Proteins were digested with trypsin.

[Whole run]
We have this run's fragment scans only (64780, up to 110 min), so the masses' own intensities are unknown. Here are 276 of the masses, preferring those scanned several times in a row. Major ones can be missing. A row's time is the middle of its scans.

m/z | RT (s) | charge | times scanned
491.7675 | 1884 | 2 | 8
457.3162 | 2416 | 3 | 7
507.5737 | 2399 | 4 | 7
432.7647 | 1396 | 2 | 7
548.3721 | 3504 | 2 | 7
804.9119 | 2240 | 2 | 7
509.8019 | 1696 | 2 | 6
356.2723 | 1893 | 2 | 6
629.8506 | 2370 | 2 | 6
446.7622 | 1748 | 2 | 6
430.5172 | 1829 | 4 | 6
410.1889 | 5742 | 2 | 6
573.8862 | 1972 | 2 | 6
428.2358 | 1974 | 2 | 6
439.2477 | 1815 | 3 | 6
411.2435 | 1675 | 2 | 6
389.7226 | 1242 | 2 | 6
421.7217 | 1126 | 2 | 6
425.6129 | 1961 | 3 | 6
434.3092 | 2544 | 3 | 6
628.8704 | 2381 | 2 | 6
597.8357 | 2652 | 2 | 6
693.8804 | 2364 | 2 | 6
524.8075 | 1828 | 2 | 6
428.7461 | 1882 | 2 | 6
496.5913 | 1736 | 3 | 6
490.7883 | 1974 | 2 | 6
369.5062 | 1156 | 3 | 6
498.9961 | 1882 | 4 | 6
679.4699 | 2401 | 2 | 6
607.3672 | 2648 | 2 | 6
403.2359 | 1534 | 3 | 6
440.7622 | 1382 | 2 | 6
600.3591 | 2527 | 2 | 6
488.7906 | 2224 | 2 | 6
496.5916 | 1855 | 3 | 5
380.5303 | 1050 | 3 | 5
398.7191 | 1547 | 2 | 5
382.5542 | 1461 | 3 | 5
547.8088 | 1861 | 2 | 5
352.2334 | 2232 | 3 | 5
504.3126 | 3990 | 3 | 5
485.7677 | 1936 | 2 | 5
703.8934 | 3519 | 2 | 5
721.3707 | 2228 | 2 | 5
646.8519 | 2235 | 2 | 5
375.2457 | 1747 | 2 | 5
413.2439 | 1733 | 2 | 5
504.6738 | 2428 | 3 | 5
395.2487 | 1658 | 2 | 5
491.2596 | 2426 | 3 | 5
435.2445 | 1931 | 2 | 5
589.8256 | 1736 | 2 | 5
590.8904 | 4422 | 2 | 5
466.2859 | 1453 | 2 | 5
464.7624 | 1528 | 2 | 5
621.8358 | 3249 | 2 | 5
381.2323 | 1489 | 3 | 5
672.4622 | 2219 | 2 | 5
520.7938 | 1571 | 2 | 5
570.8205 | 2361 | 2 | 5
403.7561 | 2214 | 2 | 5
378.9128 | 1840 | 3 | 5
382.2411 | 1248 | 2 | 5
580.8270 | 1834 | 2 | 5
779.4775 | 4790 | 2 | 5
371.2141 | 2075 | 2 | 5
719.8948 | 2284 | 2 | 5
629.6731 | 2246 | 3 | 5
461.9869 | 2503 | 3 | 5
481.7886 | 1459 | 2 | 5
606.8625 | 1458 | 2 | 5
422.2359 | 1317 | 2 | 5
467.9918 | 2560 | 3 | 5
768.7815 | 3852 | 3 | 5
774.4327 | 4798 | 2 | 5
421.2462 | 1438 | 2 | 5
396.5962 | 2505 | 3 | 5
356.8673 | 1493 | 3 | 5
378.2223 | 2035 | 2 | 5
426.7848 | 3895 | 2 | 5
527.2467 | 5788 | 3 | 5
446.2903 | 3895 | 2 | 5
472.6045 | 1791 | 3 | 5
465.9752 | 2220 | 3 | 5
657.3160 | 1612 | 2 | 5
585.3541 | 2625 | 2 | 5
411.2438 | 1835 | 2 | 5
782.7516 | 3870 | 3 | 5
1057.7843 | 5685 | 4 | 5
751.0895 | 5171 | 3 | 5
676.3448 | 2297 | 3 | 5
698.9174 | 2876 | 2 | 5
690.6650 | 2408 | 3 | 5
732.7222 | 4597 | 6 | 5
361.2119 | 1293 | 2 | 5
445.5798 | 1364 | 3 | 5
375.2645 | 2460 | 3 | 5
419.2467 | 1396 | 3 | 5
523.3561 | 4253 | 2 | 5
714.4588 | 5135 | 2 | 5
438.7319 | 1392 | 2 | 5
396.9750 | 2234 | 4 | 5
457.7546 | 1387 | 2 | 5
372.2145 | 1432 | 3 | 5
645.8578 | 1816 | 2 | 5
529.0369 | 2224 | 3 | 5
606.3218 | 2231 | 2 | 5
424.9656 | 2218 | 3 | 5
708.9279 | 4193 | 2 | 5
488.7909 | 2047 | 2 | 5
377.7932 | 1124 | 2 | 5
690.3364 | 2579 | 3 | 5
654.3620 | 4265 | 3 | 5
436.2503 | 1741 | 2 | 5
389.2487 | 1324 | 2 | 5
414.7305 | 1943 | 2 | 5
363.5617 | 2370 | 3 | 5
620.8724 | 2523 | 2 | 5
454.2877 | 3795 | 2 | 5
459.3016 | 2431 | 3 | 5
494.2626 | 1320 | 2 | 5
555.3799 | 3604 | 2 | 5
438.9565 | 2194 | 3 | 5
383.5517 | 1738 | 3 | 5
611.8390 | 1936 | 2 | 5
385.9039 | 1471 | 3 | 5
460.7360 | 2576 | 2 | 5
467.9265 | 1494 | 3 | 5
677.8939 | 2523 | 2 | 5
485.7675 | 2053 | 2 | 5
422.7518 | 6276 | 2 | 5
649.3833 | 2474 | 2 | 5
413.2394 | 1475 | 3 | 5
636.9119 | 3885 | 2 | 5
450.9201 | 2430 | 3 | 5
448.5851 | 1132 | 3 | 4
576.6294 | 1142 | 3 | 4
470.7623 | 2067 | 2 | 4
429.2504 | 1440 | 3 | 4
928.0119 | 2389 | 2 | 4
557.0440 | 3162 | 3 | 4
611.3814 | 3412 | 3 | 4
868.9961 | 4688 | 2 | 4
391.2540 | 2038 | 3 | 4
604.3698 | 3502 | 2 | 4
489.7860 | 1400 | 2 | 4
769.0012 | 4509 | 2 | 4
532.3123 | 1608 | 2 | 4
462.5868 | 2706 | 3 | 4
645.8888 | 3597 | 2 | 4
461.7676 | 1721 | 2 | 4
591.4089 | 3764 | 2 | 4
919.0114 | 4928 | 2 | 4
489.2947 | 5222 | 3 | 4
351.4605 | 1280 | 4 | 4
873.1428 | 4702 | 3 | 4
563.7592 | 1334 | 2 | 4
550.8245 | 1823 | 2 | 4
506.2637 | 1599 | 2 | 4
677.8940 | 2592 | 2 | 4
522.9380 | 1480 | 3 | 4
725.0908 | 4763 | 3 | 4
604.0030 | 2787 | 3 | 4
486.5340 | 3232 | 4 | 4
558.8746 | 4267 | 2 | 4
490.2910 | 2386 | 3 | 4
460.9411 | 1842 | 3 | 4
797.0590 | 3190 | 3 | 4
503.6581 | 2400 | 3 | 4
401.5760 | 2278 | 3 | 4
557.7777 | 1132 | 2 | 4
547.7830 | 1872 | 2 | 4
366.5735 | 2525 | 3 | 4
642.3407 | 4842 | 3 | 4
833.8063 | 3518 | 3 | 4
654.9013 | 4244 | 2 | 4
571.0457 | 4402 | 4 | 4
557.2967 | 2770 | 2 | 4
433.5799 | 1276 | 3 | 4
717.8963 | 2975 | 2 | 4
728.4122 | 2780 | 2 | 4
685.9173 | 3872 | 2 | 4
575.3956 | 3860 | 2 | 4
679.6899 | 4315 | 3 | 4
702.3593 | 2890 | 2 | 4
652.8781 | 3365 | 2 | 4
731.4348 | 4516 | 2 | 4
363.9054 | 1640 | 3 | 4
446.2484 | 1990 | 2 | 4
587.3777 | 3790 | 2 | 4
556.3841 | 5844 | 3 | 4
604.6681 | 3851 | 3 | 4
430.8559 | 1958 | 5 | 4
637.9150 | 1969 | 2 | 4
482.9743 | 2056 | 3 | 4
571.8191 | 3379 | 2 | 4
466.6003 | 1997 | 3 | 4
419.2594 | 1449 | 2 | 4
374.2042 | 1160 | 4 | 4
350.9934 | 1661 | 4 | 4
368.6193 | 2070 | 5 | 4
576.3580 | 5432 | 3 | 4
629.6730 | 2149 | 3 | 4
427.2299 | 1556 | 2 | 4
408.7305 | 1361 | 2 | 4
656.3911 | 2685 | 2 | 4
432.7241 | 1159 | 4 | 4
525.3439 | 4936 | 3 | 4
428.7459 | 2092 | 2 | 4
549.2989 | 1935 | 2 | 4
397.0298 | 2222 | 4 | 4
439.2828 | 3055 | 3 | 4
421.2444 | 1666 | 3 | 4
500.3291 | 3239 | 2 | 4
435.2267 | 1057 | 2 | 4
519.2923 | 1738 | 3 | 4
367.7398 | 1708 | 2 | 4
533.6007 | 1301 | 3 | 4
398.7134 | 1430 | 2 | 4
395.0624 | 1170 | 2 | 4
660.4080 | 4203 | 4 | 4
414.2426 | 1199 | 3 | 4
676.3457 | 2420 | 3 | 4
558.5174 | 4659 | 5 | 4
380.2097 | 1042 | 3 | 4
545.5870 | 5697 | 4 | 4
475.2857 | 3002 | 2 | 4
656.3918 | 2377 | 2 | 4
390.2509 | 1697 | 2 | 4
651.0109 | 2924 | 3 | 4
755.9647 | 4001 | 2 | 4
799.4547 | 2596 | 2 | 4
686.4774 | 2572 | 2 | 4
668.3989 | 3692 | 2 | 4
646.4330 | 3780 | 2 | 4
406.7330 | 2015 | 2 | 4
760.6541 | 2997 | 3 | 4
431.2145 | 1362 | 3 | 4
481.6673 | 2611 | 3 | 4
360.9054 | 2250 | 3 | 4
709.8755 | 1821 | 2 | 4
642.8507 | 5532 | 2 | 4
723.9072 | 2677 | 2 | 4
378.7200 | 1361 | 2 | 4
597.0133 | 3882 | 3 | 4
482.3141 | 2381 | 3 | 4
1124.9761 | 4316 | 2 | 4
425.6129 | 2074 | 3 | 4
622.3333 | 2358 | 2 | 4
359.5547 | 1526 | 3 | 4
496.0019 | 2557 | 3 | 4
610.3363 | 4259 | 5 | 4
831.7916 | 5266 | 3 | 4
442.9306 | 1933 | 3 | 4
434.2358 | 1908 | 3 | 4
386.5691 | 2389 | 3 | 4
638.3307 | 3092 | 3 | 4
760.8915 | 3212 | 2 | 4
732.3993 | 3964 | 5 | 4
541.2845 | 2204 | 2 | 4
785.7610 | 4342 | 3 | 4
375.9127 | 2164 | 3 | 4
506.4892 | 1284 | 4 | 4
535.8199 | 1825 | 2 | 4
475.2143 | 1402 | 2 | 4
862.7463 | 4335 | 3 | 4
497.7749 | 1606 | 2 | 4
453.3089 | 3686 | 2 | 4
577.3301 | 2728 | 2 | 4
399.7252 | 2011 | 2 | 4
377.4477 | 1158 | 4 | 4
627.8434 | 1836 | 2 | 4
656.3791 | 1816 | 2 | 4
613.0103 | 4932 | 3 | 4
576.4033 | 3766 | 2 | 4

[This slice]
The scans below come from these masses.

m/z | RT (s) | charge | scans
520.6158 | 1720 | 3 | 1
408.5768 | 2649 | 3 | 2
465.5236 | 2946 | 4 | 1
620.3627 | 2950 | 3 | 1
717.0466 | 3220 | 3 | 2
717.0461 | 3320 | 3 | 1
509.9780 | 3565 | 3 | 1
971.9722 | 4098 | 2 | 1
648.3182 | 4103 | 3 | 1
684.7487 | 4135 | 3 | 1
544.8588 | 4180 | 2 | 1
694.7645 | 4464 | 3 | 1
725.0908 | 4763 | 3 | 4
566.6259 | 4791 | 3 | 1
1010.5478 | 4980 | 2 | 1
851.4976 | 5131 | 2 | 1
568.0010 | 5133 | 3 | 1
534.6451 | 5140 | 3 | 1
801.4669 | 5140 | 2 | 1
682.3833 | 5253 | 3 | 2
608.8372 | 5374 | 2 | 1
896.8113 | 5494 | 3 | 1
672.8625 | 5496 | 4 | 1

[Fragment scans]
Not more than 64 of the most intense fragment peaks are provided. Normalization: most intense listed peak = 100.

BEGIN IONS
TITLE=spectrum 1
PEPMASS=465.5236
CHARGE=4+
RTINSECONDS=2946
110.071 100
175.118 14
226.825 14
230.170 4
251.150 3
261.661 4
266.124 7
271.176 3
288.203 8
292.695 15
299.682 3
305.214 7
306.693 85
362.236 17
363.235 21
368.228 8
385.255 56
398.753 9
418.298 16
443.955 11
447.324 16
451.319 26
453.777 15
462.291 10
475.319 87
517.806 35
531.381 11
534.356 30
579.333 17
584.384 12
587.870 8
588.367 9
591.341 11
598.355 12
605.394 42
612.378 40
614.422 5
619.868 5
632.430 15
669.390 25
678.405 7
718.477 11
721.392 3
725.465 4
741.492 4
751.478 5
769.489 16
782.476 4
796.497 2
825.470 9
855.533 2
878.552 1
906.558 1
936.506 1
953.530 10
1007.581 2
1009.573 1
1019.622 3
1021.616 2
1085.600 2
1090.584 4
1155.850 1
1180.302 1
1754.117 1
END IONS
Rank 1: (tmtpro)-ILTHHQFVGHPLR (0.99)
Peak annotations:
110.071	imm H
175.118	y(1)
261.661	y(4)^2+
266.124	internal HQ
271.176	y(2)-17
288.203	y(2)
305.214	intact tag
368.228	y(3)-17
385.255	y(3)
418.298	b(1)
453.777	b(5)^2+
517.806	b(6)^2+
531.381	b(2)
579.333	y(5)
591.341	b(7)^2+
614.422	b(3)-18
632.430	b(3)
669.390	b(9)^2+
678.405	y(6)
721.392	y(12)^2+
741.492	a(4)
751.478	b(4)-18
769.489	b(4)
825.470	y(7)
936.506	y(8)-17
953.530	y(8)
1090.584	y(9)
Looks chimeric with: (tmtpro)-GIHLAM(ox)K(tmtpro) [z=3] - y(1) 451.319, b(2) 475.319, y(2) 598.355, b(3) 612.378, b(4) 725.465, y(4) 782.476, b(5) 796.497

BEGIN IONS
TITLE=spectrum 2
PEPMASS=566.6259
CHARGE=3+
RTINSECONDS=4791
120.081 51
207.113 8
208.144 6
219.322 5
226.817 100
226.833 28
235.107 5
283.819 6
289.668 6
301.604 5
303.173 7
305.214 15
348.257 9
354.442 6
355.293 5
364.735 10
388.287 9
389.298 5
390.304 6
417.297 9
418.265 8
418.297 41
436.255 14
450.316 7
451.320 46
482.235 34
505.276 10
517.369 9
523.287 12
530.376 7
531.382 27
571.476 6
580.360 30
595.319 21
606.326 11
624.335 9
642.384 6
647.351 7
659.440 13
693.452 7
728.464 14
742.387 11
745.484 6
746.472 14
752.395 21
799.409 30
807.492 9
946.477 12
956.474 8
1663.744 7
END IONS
Rank 1: (tmtpro)-MSTQFGFLGSYR (0.99)
Peak annotations:
120.081	imm F
305.214	intact tag
436.255	b(1)
482.235	y(4)
505.276	b(2)-18
523.287	b(2)
595.319	y(5)
606.326	b(3)-18
624.335	b(3)
742.387	y(6)
752.395	b(4)
799.409	y(7)
946.477	y(8)
956.474	b(6)

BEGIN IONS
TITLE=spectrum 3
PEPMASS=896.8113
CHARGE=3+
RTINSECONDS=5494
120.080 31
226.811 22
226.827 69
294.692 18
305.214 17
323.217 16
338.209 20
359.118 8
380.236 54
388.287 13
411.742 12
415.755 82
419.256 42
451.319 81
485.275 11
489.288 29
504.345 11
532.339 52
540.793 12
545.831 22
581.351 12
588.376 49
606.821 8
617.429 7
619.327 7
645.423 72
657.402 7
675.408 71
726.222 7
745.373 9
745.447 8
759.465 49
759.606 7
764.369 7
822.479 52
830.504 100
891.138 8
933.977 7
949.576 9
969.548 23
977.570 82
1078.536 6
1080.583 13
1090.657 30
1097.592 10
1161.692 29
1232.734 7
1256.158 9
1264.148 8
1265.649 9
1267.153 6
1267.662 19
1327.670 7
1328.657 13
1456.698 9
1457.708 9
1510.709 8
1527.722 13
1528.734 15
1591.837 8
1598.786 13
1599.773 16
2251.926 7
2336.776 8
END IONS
Rank 1: (tmtpro)-NLINAFLAAEDDQFFSHK(tmtpro) (0.99)
Peak annotations:
120.080	imm F
294.692	y(2)^2+
305.214	intact tag
338.209	y(3)^2+
359.118	internal DDQ
411.742	y(4)^2+
419.256	b(1)
451.319	y(1)
485.275	y(5)^2+
504.345	a(2)
532.339	b(2)
540.793	y(6)-17^2+
588.376	y(2)
606.821	y(7)^2+
617.429	a(3)
645.423	b(3)
657.402	y(3)-18
675.408	y(3)
759.465	b(4)
764.369	y(10)^2+
822.479	y(4)
830.504	b(5)
891.138	prec-17^3+
949.576	a(6)
969.548	y(5)
977.570	b(6)
1080.583	y(6)-17
1090.657	b(7)
1097.592	y(6)
1161.692	b(8)
1232.734	b(9)
1327.670	y(8)
1456.698	y(9)
1457.708	y(9) isotope
1510.709	y(10)-17
1527.722	y(10)
1528.734	y(10) isotope
1591.837	b(12)
1598.786	y(11)

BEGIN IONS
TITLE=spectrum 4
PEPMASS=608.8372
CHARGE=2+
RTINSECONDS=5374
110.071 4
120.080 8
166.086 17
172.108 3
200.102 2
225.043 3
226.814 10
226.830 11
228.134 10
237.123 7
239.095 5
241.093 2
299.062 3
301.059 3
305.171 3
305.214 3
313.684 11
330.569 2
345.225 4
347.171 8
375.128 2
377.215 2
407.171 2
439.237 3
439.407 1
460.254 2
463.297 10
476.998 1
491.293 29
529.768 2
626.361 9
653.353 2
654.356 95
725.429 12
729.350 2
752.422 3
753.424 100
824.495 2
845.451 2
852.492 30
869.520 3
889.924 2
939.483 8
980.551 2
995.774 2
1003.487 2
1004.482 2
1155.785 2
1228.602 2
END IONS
Rank 1: (tmtpro)-WYVVQAF (0.99)
Peak annotations:
120.080	imm F
166.086	y(1)
172.108	internal QA-28
200.102	internal QA
228.134	internal VQ
237.123	y(2)
305.214	intact tag
347.171	y(3)-18
463.297	a(1)
491.293	b(1)
626.361	a(2)
654.356	b(2)
725.429	a(3)
753.424	b(3)
824.495	a(4)
852.492	b(4)
980.551	b(5)

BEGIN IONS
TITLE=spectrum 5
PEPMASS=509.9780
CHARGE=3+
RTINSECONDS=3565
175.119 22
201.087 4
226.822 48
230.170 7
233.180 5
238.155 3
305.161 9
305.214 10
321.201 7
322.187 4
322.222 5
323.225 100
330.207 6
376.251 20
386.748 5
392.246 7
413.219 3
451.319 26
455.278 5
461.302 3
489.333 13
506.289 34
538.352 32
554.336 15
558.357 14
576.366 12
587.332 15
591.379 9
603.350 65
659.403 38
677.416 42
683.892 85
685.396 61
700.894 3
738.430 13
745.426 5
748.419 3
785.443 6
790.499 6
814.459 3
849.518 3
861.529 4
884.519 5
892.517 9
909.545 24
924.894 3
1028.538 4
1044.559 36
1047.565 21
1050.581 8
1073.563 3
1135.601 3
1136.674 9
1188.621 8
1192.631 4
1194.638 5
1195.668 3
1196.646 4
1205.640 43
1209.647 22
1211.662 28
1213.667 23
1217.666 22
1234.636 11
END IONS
Rank 1: (tmtpro)-AISTIAESK(tmtpro) (0.99)
Peak annotations:
305.214	intact tag
376.251	b(1)
451.319	y(1)
489.333	b(2)
538.352	y(2)
558.357	b(3)-18
576.366	b(3)
659.403	b(4)-18
677.416	b(4)
738.430	y(4)
790.499	b(5)
861.529	b(6)

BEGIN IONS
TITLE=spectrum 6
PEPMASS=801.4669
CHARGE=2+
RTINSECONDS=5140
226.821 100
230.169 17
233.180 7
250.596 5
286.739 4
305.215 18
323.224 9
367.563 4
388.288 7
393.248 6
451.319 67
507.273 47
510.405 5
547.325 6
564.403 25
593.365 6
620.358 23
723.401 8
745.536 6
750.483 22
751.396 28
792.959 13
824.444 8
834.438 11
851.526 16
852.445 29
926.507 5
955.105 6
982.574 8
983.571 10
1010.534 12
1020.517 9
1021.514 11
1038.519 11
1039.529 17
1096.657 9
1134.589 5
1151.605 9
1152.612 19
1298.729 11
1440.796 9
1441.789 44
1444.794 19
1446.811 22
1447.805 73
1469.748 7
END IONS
Rank 1: (tmtpro)-SDLMTWLK(tmtpro) (0.99)
Peak annotations:
305.215	intact tag
451.319	y(1)
507.273	b(2)
564.403	y(2)
620.358	b(3)
723.401	a(4)
750.483	y(3)
751.396	b(4)
824.444	a(5)
834.438	b(5)-18
851.526	y(4)
852.445	b(5)
982.574	y(5)
1010.534	a(6)
1020.517	b(6)-18
1038.519	b(6)
1151.605	b(7)

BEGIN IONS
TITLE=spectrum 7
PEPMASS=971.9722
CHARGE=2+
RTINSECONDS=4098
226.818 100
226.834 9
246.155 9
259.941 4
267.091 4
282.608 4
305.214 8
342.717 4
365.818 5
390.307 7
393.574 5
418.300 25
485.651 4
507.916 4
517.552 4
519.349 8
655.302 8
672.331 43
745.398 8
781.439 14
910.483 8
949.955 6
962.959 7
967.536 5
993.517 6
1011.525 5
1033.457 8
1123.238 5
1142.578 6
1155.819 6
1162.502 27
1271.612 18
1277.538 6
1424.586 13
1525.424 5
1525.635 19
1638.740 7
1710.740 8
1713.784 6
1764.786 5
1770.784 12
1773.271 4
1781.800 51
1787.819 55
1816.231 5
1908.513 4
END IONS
Rank 1: (tmtpro)-LTFDETMEPAEEAR (0.99)
Peak annotations:
246.155	y(2)
305.214	intact tag
390.307	a(1)
418.300	b(1)
519.349	b(2)
655.302	y(6)-17
672.331	y(6)
781.439	b(4)
910.483	b(5)
962.959	prec-18^2+
993.517	b(6)-18
1011.525	b(6)
1033.457	y(9)
1142.578	b(7)
1162.502	y(10)
1271.612	b(8)
1277.538	y(11)
1424.586	y(12)
1525.635	y(13)

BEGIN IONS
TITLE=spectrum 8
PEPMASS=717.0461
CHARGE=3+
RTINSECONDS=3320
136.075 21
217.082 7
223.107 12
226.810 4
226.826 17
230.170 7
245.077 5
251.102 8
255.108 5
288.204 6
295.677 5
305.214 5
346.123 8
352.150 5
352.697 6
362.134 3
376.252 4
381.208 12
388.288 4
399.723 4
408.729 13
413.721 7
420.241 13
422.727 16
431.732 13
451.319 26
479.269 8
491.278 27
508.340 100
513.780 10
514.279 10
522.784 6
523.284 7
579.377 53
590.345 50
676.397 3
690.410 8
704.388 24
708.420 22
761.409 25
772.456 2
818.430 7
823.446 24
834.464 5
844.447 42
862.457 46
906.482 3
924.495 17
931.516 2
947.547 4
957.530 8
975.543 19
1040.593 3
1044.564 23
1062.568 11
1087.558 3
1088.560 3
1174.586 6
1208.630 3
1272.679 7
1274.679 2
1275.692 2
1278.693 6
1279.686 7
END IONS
Rank 1: (tmtpro)-DAVNGTISYTN(deam)EAGK(tmtpro) (0.99)
Peak annotations:
136.075	imm Y
217.082	internal TN(deam)
223.107	internal SY-28
245.077	internal N(deam)E
251.102	internal SY
305.214	intact tag
346.123	internal TN(deam)E
352.150	internal SYT
420.241	b(1)
451.319	y(1)
491.278	b(2)
508.340	y(2)
579.377	y(3)
590.345	b(3)
676.397	a(4)
690.410	y(4)-18
704.388	b(4)
708.420	y(4)
761.409	b(5)
823.446	y(5)
834.464	a(6)
844.447	b(6)-18
862.457	b(6)
906.482	y(6)-18
924.495	y(6)
947.547	a(7)
957.530	b(7)-18
975.543	b(7)
1044.564	b(8)-18
1062.568	b(8)
1087.558	y(7)
1088.560	y(7) isotope
1174.586	y(8)

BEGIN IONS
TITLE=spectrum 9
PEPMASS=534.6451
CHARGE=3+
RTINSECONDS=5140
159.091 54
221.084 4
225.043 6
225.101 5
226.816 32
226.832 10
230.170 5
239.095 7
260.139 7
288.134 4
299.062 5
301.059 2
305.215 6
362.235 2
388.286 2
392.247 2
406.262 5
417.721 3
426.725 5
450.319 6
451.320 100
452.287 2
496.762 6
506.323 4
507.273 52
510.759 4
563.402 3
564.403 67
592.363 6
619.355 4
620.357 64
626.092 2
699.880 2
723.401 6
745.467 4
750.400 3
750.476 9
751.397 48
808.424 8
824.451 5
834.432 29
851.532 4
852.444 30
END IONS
Same neutral mass as scan 6, at another charge and at about the same time. Shared peaks include scan 6's b(2), b(3), b(4), b(5), y(1), y(2), y(3) and y(4).
Rank 1: (tmtpro)-SDLMTWLK(tmtpro) (0.99)
Peak annotations:
159.091	imm W
260.139	internal TW-28
288.134	internal TW
305.215	intact tag
392.247	b(1)
451.320	y(1)
507.273	b(2)
564.403	y(2)
592.363	a(3)
620.357	b(3)
723.401	a(4)
750.476	y(3)
751.397	b(4)
824.451	a(5)
834.432	b(5)-18
851.532	y(4)
852.444	b(5)

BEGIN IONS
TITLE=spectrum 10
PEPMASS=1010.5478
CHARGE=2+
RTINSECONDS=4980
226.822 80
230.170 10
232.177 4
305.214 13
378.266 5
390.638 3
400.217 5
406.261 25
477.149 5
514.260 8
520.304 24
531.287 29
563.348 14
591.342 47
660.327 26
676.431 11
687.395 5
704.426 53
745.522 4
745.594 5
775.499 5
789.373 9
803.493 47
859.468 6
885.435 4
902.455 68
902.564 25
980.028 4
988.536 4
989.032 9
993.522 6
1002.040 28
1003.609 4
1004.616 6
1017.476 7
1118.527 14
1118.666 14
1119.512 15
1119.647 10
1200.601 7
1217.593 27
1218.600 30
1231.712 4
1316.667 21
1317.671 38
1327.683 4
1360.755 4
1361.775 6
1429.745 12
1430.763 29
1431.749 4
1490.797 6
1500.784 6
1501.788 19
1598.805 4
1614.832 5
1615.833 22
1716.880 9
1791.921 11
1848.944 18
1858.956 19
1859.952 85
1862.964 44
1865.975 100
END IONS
Rank 1: (tmtpro)-TNALVVTDIEENLER (0.99)
Peak annotations:
305.214	intact tag
378.266	a(1)
400.217	y(3)-17
406.261	b(1)
514.260	y(4)-17
520.304	b(2)
531.287	y(4)
563.348	a(3)
591.342	b(3)
660.327	y(5)
676.431	a(4)
687.395	b(4)-17
704.426	b(4)
775.499	a(5)
789.373	y(6)
803.493	b(5)
885.435	y(7)-17
902.455	y(7)
902.564	b(6)
1002.040	prec-17^2+
1003.609	b(7)
1017.476	y(8)
1118.527	y(9)
1217.593	y(10)
1218.600	y(10) isotope
1231.712	b(9)
1316.667	y(11)
1360.755	b(10)
1429.745	y(12)
1500.784	y(13)
1614.832	y(14)

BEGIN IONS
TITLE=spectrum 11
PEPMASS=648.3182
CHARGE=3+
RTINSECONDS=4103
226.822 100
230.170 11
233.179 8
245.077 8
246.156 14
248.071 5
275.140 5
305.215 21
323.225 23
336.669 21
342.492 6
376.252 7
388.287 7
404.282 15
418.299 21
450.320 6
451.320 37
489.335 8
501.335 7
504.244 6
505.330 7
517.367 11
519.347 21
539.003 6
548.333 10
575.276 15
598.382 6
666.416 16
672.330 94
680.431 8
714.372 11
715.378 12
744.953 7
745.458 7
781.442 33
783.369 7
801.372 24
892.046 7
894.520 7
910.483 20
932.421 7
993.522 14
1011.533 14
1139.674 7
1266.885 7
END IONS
The same neutral mass as scan 7, at another charge and at about the same time. Recurring here: scan 7's b(1), b(2), b(4), b(5), b(6), y(2) and y(6).
Rank 1: (tmtpro)-LTFDETMEPAEEAR (0.99)
Peak annotations:
245.077	internal DE
246.156	y(2)
305.215	intact tag
336.669	y(6)^2+
418.299	b(1)
501.335	b(2)-18
504.244	y(4)
519.347	b(2)
575.276	y(5)
666.416	b(3)
672.330	y(6)
781.442	b(4)
783.369	y(7)-18
801.372	y(7)
910.483	b(5)
932.421	y(8)
993.522	b(6)-18
1011.533	b(6)

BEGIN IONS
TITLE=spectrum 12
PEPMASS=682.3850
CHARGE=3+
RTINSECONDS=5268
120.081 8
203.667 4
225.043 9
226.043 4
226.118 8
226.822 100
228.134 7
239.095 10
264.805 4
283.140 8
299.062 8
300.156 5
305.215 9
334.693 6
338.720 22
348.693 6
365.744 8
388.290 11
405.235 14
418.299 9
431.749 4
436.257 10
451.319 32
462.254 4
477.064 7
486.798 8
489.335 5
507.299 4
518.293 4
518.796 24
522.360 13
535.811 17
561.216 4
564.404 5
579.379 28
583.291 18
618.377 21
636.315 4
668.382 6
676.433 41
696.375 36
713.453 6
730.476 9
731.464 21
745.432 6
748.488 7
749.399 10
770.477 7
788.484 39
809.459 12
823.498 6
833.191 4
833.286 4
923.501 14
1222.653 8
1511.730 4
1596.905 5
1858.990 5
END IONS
Rank 1: (tmtpro)-MM(ox)ILNLADFPGAK(tmtpro) (0.85); alternatively (tmtpro)-M(ox)MILNLADFPGAK(tmtpro) (0.10)
The site of the modification is ambiguous.
Peak annotations for the leading candidate:
120.081	imm F
226.118	internal PGA
300.156	internal LAD
305.215	intact tag
338.720	y(4)^2+
436.257	b(1)
451.319	y(1)
522.360	y(2)
579.379	y(3)
583.291	b(2)
668.382	a(3)
676.433	y(4)
696.375	b(3)
809.459	b(4)
823.498	y(5)
923.501	b(5)
1222.653	b(8)

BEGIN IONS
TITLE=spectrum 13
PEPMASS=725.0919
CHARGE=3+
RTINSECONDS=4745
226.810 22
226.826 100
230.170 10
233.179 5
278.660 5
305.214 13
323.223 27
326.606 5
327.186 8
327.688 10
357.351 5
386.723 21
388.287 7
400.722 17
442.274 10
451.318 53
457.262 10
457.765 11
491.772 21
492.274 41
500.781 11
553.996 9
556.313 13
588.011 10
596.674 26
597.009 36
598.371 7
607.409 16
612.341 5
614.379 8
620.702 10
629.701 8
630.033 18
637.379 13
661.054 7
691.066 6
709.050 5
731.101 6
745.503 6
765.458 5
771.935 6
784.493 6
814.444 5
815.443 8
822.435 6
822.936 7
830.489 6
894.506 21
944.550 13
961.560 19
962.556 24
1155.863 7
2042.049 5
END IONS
Rank 1: (tmtpro)-HNPFLSLVPEQGVK(tmtpro) (0.99)
Peak annotations:
278.660	b(2)^2+
305.214	intact tag
327.186	b(3)^2+
400.722	b(4)^2+
442.274	b(1)
451.318	y(1)
457.262	b(5)^2+
457.765	b(5)^2+ isotope
491.772	b(6)-18^2+
500.781	b(6)^2+
556.313	b(2)
607.409	y(3)
961.560	y(6)

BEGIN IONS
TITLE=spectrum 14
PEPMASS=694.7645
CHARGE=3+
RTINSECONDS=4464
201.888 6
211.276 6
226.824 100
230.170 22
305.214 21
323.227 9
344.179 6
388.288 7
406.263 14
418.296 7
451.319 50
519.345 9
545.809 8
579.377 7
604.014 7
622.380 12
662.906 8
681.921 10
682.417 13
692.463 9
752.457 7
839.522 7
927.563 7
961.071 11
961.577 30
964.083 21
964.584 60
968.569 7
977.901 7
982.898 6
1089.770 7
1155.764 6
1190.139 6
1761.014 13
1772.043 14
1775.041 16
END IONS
Rank 1: (tmtpro)-TIYK(tmtpro)EFLQK(tmtpro) (0.99)
Peak annotations:
305.214	intact tag
406.263	b(1)
451.319	y(1)
519.345	b(2)
579.377	y(2)
622.380	b(5)^2+
682.417	b(3)
692.463	y(3)
752.457	b(7)^2+
839.522	y(4)
968.569	y(5)

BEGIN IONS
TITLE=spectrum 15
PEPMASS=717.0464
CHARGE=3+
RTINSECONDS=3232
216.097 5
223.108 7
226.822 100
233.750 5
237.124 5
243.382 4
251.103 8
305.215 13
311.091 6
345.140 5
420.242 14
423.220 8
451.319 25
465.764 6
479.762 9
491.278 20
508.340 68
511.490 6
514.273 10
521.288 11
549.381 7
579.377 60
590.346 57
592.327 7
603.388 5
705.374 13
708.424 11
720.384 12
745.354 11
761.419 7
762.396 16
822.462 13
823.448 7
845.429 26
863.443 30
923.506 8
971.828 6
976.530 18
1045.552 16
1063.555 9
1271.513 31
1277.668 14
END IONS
The same precursor as scan 8. A modification may sit on another residue here, which would move the fragments between the two sites. Shared peaks include scan 8's b(1), b(2), b(3), y(1), y(2), y(3) and y(4).
Rank 1: (tmtpro)-DAVN(deam)GTISYTNEAGK(tmtpro) (0.99)
Peak annotations:
216.097	internal TN
223.108	internal SY-28
251.103	internal SY
305.215	intact tag
345.140	internal TNE
420.242	b(1)
451.319	y(1)
491.278	b(2)
508.340	y(2)
579.377	y(3)
590.346	b(3)
705.374	b(4)
708.424	y(4)
762.396	b(5)
822.462	y(5)
845.429	b(6)-18
863.443	b(6)
923.506	y(6)
976.530	b(7)
1045.552	b(8)-18
1063.555	b(8)

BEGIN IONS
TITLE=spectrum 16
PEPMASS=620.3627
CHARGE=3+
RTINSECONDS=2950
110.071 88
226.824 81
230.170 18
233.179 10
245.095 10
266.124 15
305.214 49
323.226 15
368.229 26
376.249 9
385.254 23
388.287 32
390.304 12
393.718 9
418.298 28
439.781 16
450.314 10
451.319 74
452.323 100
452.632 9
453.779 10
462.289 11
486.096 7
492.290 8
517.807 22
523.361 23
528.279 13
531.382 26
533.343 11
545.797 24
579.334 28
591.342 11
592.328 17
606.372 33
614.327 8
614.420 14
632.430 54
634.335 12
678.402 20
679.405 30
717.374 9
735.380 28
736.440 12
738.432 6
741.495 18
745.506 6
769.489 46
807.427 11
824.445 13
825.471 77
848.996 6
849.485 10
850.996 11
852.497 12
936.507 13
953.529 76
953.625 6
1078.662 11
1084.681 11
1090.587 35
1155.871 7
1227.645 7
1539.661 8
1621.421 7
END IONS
Same neutral mass as scan 1, at another charge and at about the same time. Recurring here: that scan's b(6)^2+, b(7)^2+, y(3), y(5), y(6), y(7), y(8) and y(9).
Rank 1: (tmtpro)-ILTHHQFVGHPLR (0.99)
Peak annotations:
110.071	imm H
266.124	internal HQ
305.214	intact tag
368.229	y(3)-17
385.254	y(3)
390.304	a(1)
418.298	b(1)
453.779	b(5)^2+
517.807	b(6)^2+
531.382	b(2)
545.797	y(9)^2+
579.334	y(5)
591.342	b(7)^2+
614.327	y(10)^2+
614.420	b(3)-18
632.430	b(3)
678.402	y(6)
741.495	a(4)
769.489	b(4)
825.471	y(7)
936.507	y(8)-17
953.529	y(8)
1090.587	y(9)
1227.645	y(10)

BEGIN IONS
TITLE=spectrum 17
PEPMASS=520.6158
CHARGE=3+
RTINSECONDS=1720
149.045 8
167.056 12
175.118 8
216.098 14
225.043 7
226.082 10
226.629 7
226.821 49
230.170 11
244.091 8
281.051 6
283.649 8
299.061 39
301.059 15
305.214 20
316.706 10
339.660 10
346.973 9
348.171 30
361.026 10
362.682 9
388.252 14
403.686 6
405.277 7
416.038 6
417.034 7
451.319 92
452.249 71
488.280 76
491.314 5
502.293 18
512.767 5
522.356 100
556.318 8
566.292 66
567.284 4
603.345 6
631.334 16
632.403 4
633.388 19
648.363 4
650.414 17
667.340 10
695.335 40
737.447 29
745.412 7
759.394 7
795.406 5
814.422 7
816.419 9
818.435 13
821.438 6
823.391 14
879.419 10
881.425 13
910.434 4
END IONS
Rank 1: (tmtpro)-M(ox)NEQSQAK(tmtpro) (0.99)
Peak annotations:
216.098	internal QS
226.082	internal NE-18
244.091	internal NE
305.214	intact tag
451.319	y(1)
452.249	b(1)
502.293	b(2)-64
522.356	y(2)
566.292	b(2)
631.334	b(3)-64
632.403	y(3)-18
633.388	y(3)-17
650.414	y(3)
667.340	a(3)
695.335	b(3)
737.447	y(4)
759.394	b(4)-64
823.391	b(4)

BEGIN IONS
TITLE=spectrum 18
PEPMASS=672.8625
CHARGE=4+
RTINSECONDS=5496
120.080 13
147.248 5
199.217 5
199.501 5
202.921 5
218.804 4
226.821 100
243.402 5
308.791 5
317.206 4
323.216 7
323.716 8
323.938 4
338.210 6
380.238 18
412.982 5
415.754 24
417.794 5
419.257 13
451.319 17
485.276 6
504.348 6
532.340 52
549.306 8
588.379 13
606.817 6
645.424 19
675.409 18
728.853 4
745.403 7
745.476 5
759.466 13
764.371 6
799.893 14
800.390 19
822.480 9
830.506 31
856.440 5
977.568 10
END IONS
The same neutral mass as scan 3, in a different charge state and at about the same time. Shared peaks include that scan's y(1), y(2), y(3), y(3)^2+, y(4), y(5)^2+, y(7)^2+ and y(10)^2+.
Rank 1: (tmtpro)-NLINAFLAAEDDQFFSHK(tmtpro) (0.99)
Peak annotations:
120.080	imm F
338.210	y(3)^2+
419.257	b(1)
451.319	y(1)
485.276	y(5)^2+
504.348	a(2)
532.340	b(2)
549.306	y(6)^2+
588.379	y(2)
606.817	y(7)^2+
645.424	b(3)
675.409	y(3)
728.853	y(9)^2+
759.466	b(4)
764.371	y(10)^2+
799.893	y(11)^2+
800.390	y(11)^2+ isotope
822.480	y(4)
830.506	b(5)
856.440	y(12)^2+
977.568	b(6)

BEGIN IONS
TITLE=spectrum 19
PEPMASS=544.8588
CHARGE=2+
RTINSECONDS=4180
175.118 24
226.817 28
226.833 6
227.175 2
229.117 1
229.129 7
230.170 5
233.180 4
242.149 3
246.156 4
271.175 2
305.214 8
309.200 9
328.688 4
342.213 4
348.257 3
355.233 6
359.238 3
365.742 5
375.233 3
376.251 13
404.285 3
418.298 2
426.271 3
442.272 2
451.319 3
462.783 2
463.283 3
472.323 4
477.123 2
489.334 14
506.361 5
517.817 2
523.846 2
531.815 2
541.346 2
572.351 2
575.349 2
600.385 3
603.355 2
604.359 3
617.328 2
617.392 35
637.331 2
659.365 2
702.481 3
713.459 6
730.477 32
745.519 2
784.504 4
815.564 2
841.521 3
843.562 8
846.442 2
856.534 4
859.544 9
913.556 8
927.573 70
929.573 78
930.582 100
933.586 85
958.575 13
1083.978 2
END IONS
Rank 1: (tmtpro)-ALQLLAR (0.99)
Peak annotations:
175.118	y(1)
229.129	y(2)-17
246.156	y(2)
305.214	intact tag
342.213	y(3)-17
348.257	a(1)
355.233	internal LQL
359.238	y(3)
376.251	b(1)
426.271	internal QLLA
472.323	y(4)
489.334	b(2)
600.385	y(5)
617.392	b(3)
702.481	a(4)
713.459	y(6)
730.477	b(4)
815.564	a(5)
843.562	b(5)

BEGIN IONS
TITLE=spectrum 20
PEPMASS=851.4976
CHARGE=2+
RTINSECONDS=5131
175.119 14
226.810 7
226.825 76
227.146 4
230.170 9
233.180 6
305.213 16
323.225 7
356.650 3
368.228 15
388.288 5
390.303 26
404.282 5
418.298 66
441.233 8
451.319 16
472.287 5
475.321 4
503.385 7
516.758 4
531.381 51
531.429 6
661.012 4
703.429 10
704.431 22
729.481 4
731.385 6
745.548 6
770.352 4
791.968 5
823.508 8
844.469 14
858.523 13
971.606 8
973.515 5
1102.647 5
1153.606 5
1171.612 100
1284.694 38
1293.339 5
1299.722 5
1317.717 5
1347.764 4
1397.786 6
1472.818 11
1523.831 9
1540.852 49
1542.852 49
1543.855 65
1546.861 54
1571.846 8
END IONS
Rank 1: (tmtpro)-LLPTEIMAGSPIR (0.99)
Peak annotations:
175.119	y(1)
305.213	intact tag
368.228	y(3)-17
390.303	a(1)
418.298	b(1)
441.233	internal LPTE
472.287	y(4)
503.385	a(2)
531.381	b(2)
729.481	b(4)
731.385	y(7)
844.469	y(8)
858.523	b(5)
971.606	b(6)
973.515	y(9)
1102.647	b(7)
1153.606	y(11)-18
1171.612	y(11)
1284.694	y(12)
1299.722	b(10)-18

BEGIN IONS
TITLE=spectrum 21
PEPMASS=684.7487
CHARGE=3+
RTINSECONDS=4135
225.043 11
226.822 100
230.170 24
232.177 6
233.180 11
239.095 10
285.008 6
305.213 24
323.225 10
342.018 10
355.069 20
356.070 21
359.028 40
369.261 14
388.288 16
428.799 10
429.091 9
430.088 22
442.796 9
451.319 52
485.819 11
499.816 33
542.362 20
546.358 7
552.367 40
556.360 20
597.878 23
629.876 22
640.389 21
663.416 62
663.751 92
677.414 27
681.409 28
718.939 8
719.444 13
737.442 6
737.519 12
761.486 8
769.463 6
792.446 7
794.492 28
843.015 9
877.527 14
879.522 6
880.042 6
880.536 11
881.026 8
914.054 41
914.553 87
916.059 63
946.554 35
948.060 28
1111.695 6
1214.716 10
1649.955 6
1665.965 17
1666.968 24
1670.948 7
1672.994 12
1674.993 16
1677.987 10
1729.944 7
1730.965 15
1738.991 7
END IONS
Rank 1: (tmtpro)-K(tmtpro)FNLM(ox)LETK(tmtpro) (0.99)
Peak annotations:
305.213	intact tag
369.261	b(1)^2+
442.796	b(2)^2+
451.319	y(1)
499.816	b(3)^2+
552.367	y(2)
556.360	b(4)^2+
629.876	b(5)^2+
663.416	prec-64^3+
663.751	prec-64^3+ isotope
677.414	b(6)-18^2+
681.409	y(3)
737.519	b(1)
794.492	y(4)
877.527	y(5)-64

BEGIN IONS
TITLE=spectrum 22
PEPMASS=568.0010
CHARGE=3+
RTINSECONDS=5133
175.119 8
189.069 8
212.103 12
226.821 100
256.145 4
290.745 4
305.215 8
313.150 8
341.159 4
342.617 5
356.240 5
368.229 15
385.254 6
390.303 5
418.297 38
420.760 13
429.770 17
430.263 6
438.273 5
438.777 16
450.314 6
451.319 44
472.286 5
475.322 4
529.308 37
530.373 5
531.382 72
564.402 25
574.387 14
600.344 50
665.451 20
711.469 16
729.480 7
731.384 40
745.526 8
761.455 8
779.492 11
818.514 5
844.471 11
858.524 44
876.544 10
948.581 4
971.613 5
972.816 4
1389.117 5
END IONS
Same neutral mass as scan 20, in a different charge state and at about the same time. Shared peaks include that scan's b(2), b(4), b(5), b(6), y(1), y(4), y(7) and y(8).
Rank 1: (tmtpro)-LLPTEIMAGSPIR (0.99)
Peak annotations:
175.119	y(1)
305.215	intact tag
313.150	internal AGSP
368.229	y(3)-17
385.254	y(3)
390.303	a(1)
418.297	b(1)
472.286	y(4)
529.308	y(5)
531.382	b(2)
600.344	y(6)
711.469	b(4)-18
729.480	b(4)
731.384	y(7)
844.471	y(8)
858.524	b(5)
971.613	b(6)

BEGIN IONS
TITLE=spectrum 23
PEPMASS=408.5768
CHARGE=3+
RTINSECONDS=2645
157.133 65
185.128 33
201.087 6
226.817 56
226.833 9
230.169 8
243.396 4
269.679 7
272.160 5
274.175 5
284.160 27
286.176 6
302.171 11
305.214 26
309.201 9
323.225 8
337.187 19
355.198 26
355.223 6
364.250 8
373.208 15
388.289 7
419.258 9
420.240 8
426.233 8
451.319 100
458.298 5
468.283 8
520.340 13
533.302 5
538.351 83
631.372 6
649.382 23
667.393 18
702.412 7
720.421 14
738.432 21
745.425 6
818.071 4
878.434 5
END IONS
Compared with scan 5, the neutral mass is about 304.20 Da lighter. The peaks in common include scan 5's y(1), y(2) and y(4). Moved by the same mass: that scan's b(2) to 185.128, b(3) to 272.160, b(4) to 373.208.
Rank 1: AISTIAESK(tmtpro) (0.99)
Peak annotations:
157.133	a(2)
185.128	b(2)
201.087	internal AE
269.679	y(2)^2+
272.160	b(3)
284.160	internal IST-18
286.176	internal TIA
302.171	internal IST
305.214	intact tag
355.198	b(4)-18
373.208	b(4)
451.319	y(1)
468.283	b(5)-18
520.340	y(2)-18
538.351	y(2)
649.382	y(3)-18
667.393	y(3)
720.421	y(4)-18
738.432	y(4)

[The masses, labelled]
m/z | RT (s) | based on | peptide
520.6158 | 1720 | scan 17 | (tmtpro)-M(ox)NEQSQAK(tmtpro)
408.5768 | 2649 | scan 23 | AISTIAESK(tmtpro)
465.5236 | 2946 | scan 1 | (tmtpro)-ILTHHQFVGHPLR
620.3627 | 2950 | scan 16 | (tmtpro)-ILTHHQFVGHPLR
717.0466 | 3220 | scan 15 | (tmtpro)-DAVN(deam)GTISYTNEAGK(tmtpro)
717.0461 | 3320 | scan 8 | (tmtpro)-DAVNGTISYTN(deam)EAGK(tmtpro)
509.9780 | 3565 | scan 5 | (tmtpro)-AISTIAESK(tmtpro)
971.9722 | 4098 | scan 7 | (tmtpro)-LTFDETMEPAEEAR
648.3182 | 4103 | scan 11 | (tmtpro)-LTFDETMEPAEEAR
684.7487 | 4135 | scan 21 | (tmtpro)-K(tmtpro)FNLM(ox)LETK(tmtpro)
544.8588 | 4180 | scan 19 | (tmtpro)-ALQLLAR
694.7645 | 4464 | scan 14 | (tmtpro)-TIYK(tmtpro)EFLQK(tmtpro)
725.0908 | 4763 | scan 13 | (tmtpro)-HNPFLSLVPEQGVK(tmtpro)
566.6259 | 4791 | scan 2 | (tmtpro)-MSTQFGFLGSYR
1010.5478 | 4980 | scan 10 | (tmtpro)-TNALVVTDIEENLER
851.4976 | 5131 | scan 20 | (tmtpro)-LLPTEIMAGSPIR
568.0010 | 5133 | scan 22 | (tmtpro)-LLPTEIMAGSPIR
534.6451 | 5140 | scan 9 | (tmtpro)-SDLMTWLK(tmtpro)
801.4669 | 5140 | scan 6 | (tmtpro)-SDLMTWLK(tmtpro)
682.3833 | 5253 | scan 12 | (tmtpro)-MM(ox)ILNLADFPGAK(tmtpro) (site uncertain)
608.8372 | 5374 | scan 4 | (tmtpro)-WYVVQAF
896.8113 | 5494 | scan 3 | (tmtpro)-NLINAFLAAEDDQFFSHK(tmtpro)
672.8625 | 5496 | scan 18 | (tmtpro)-NLINAFLAAEDDQFFSHK(tmtpro)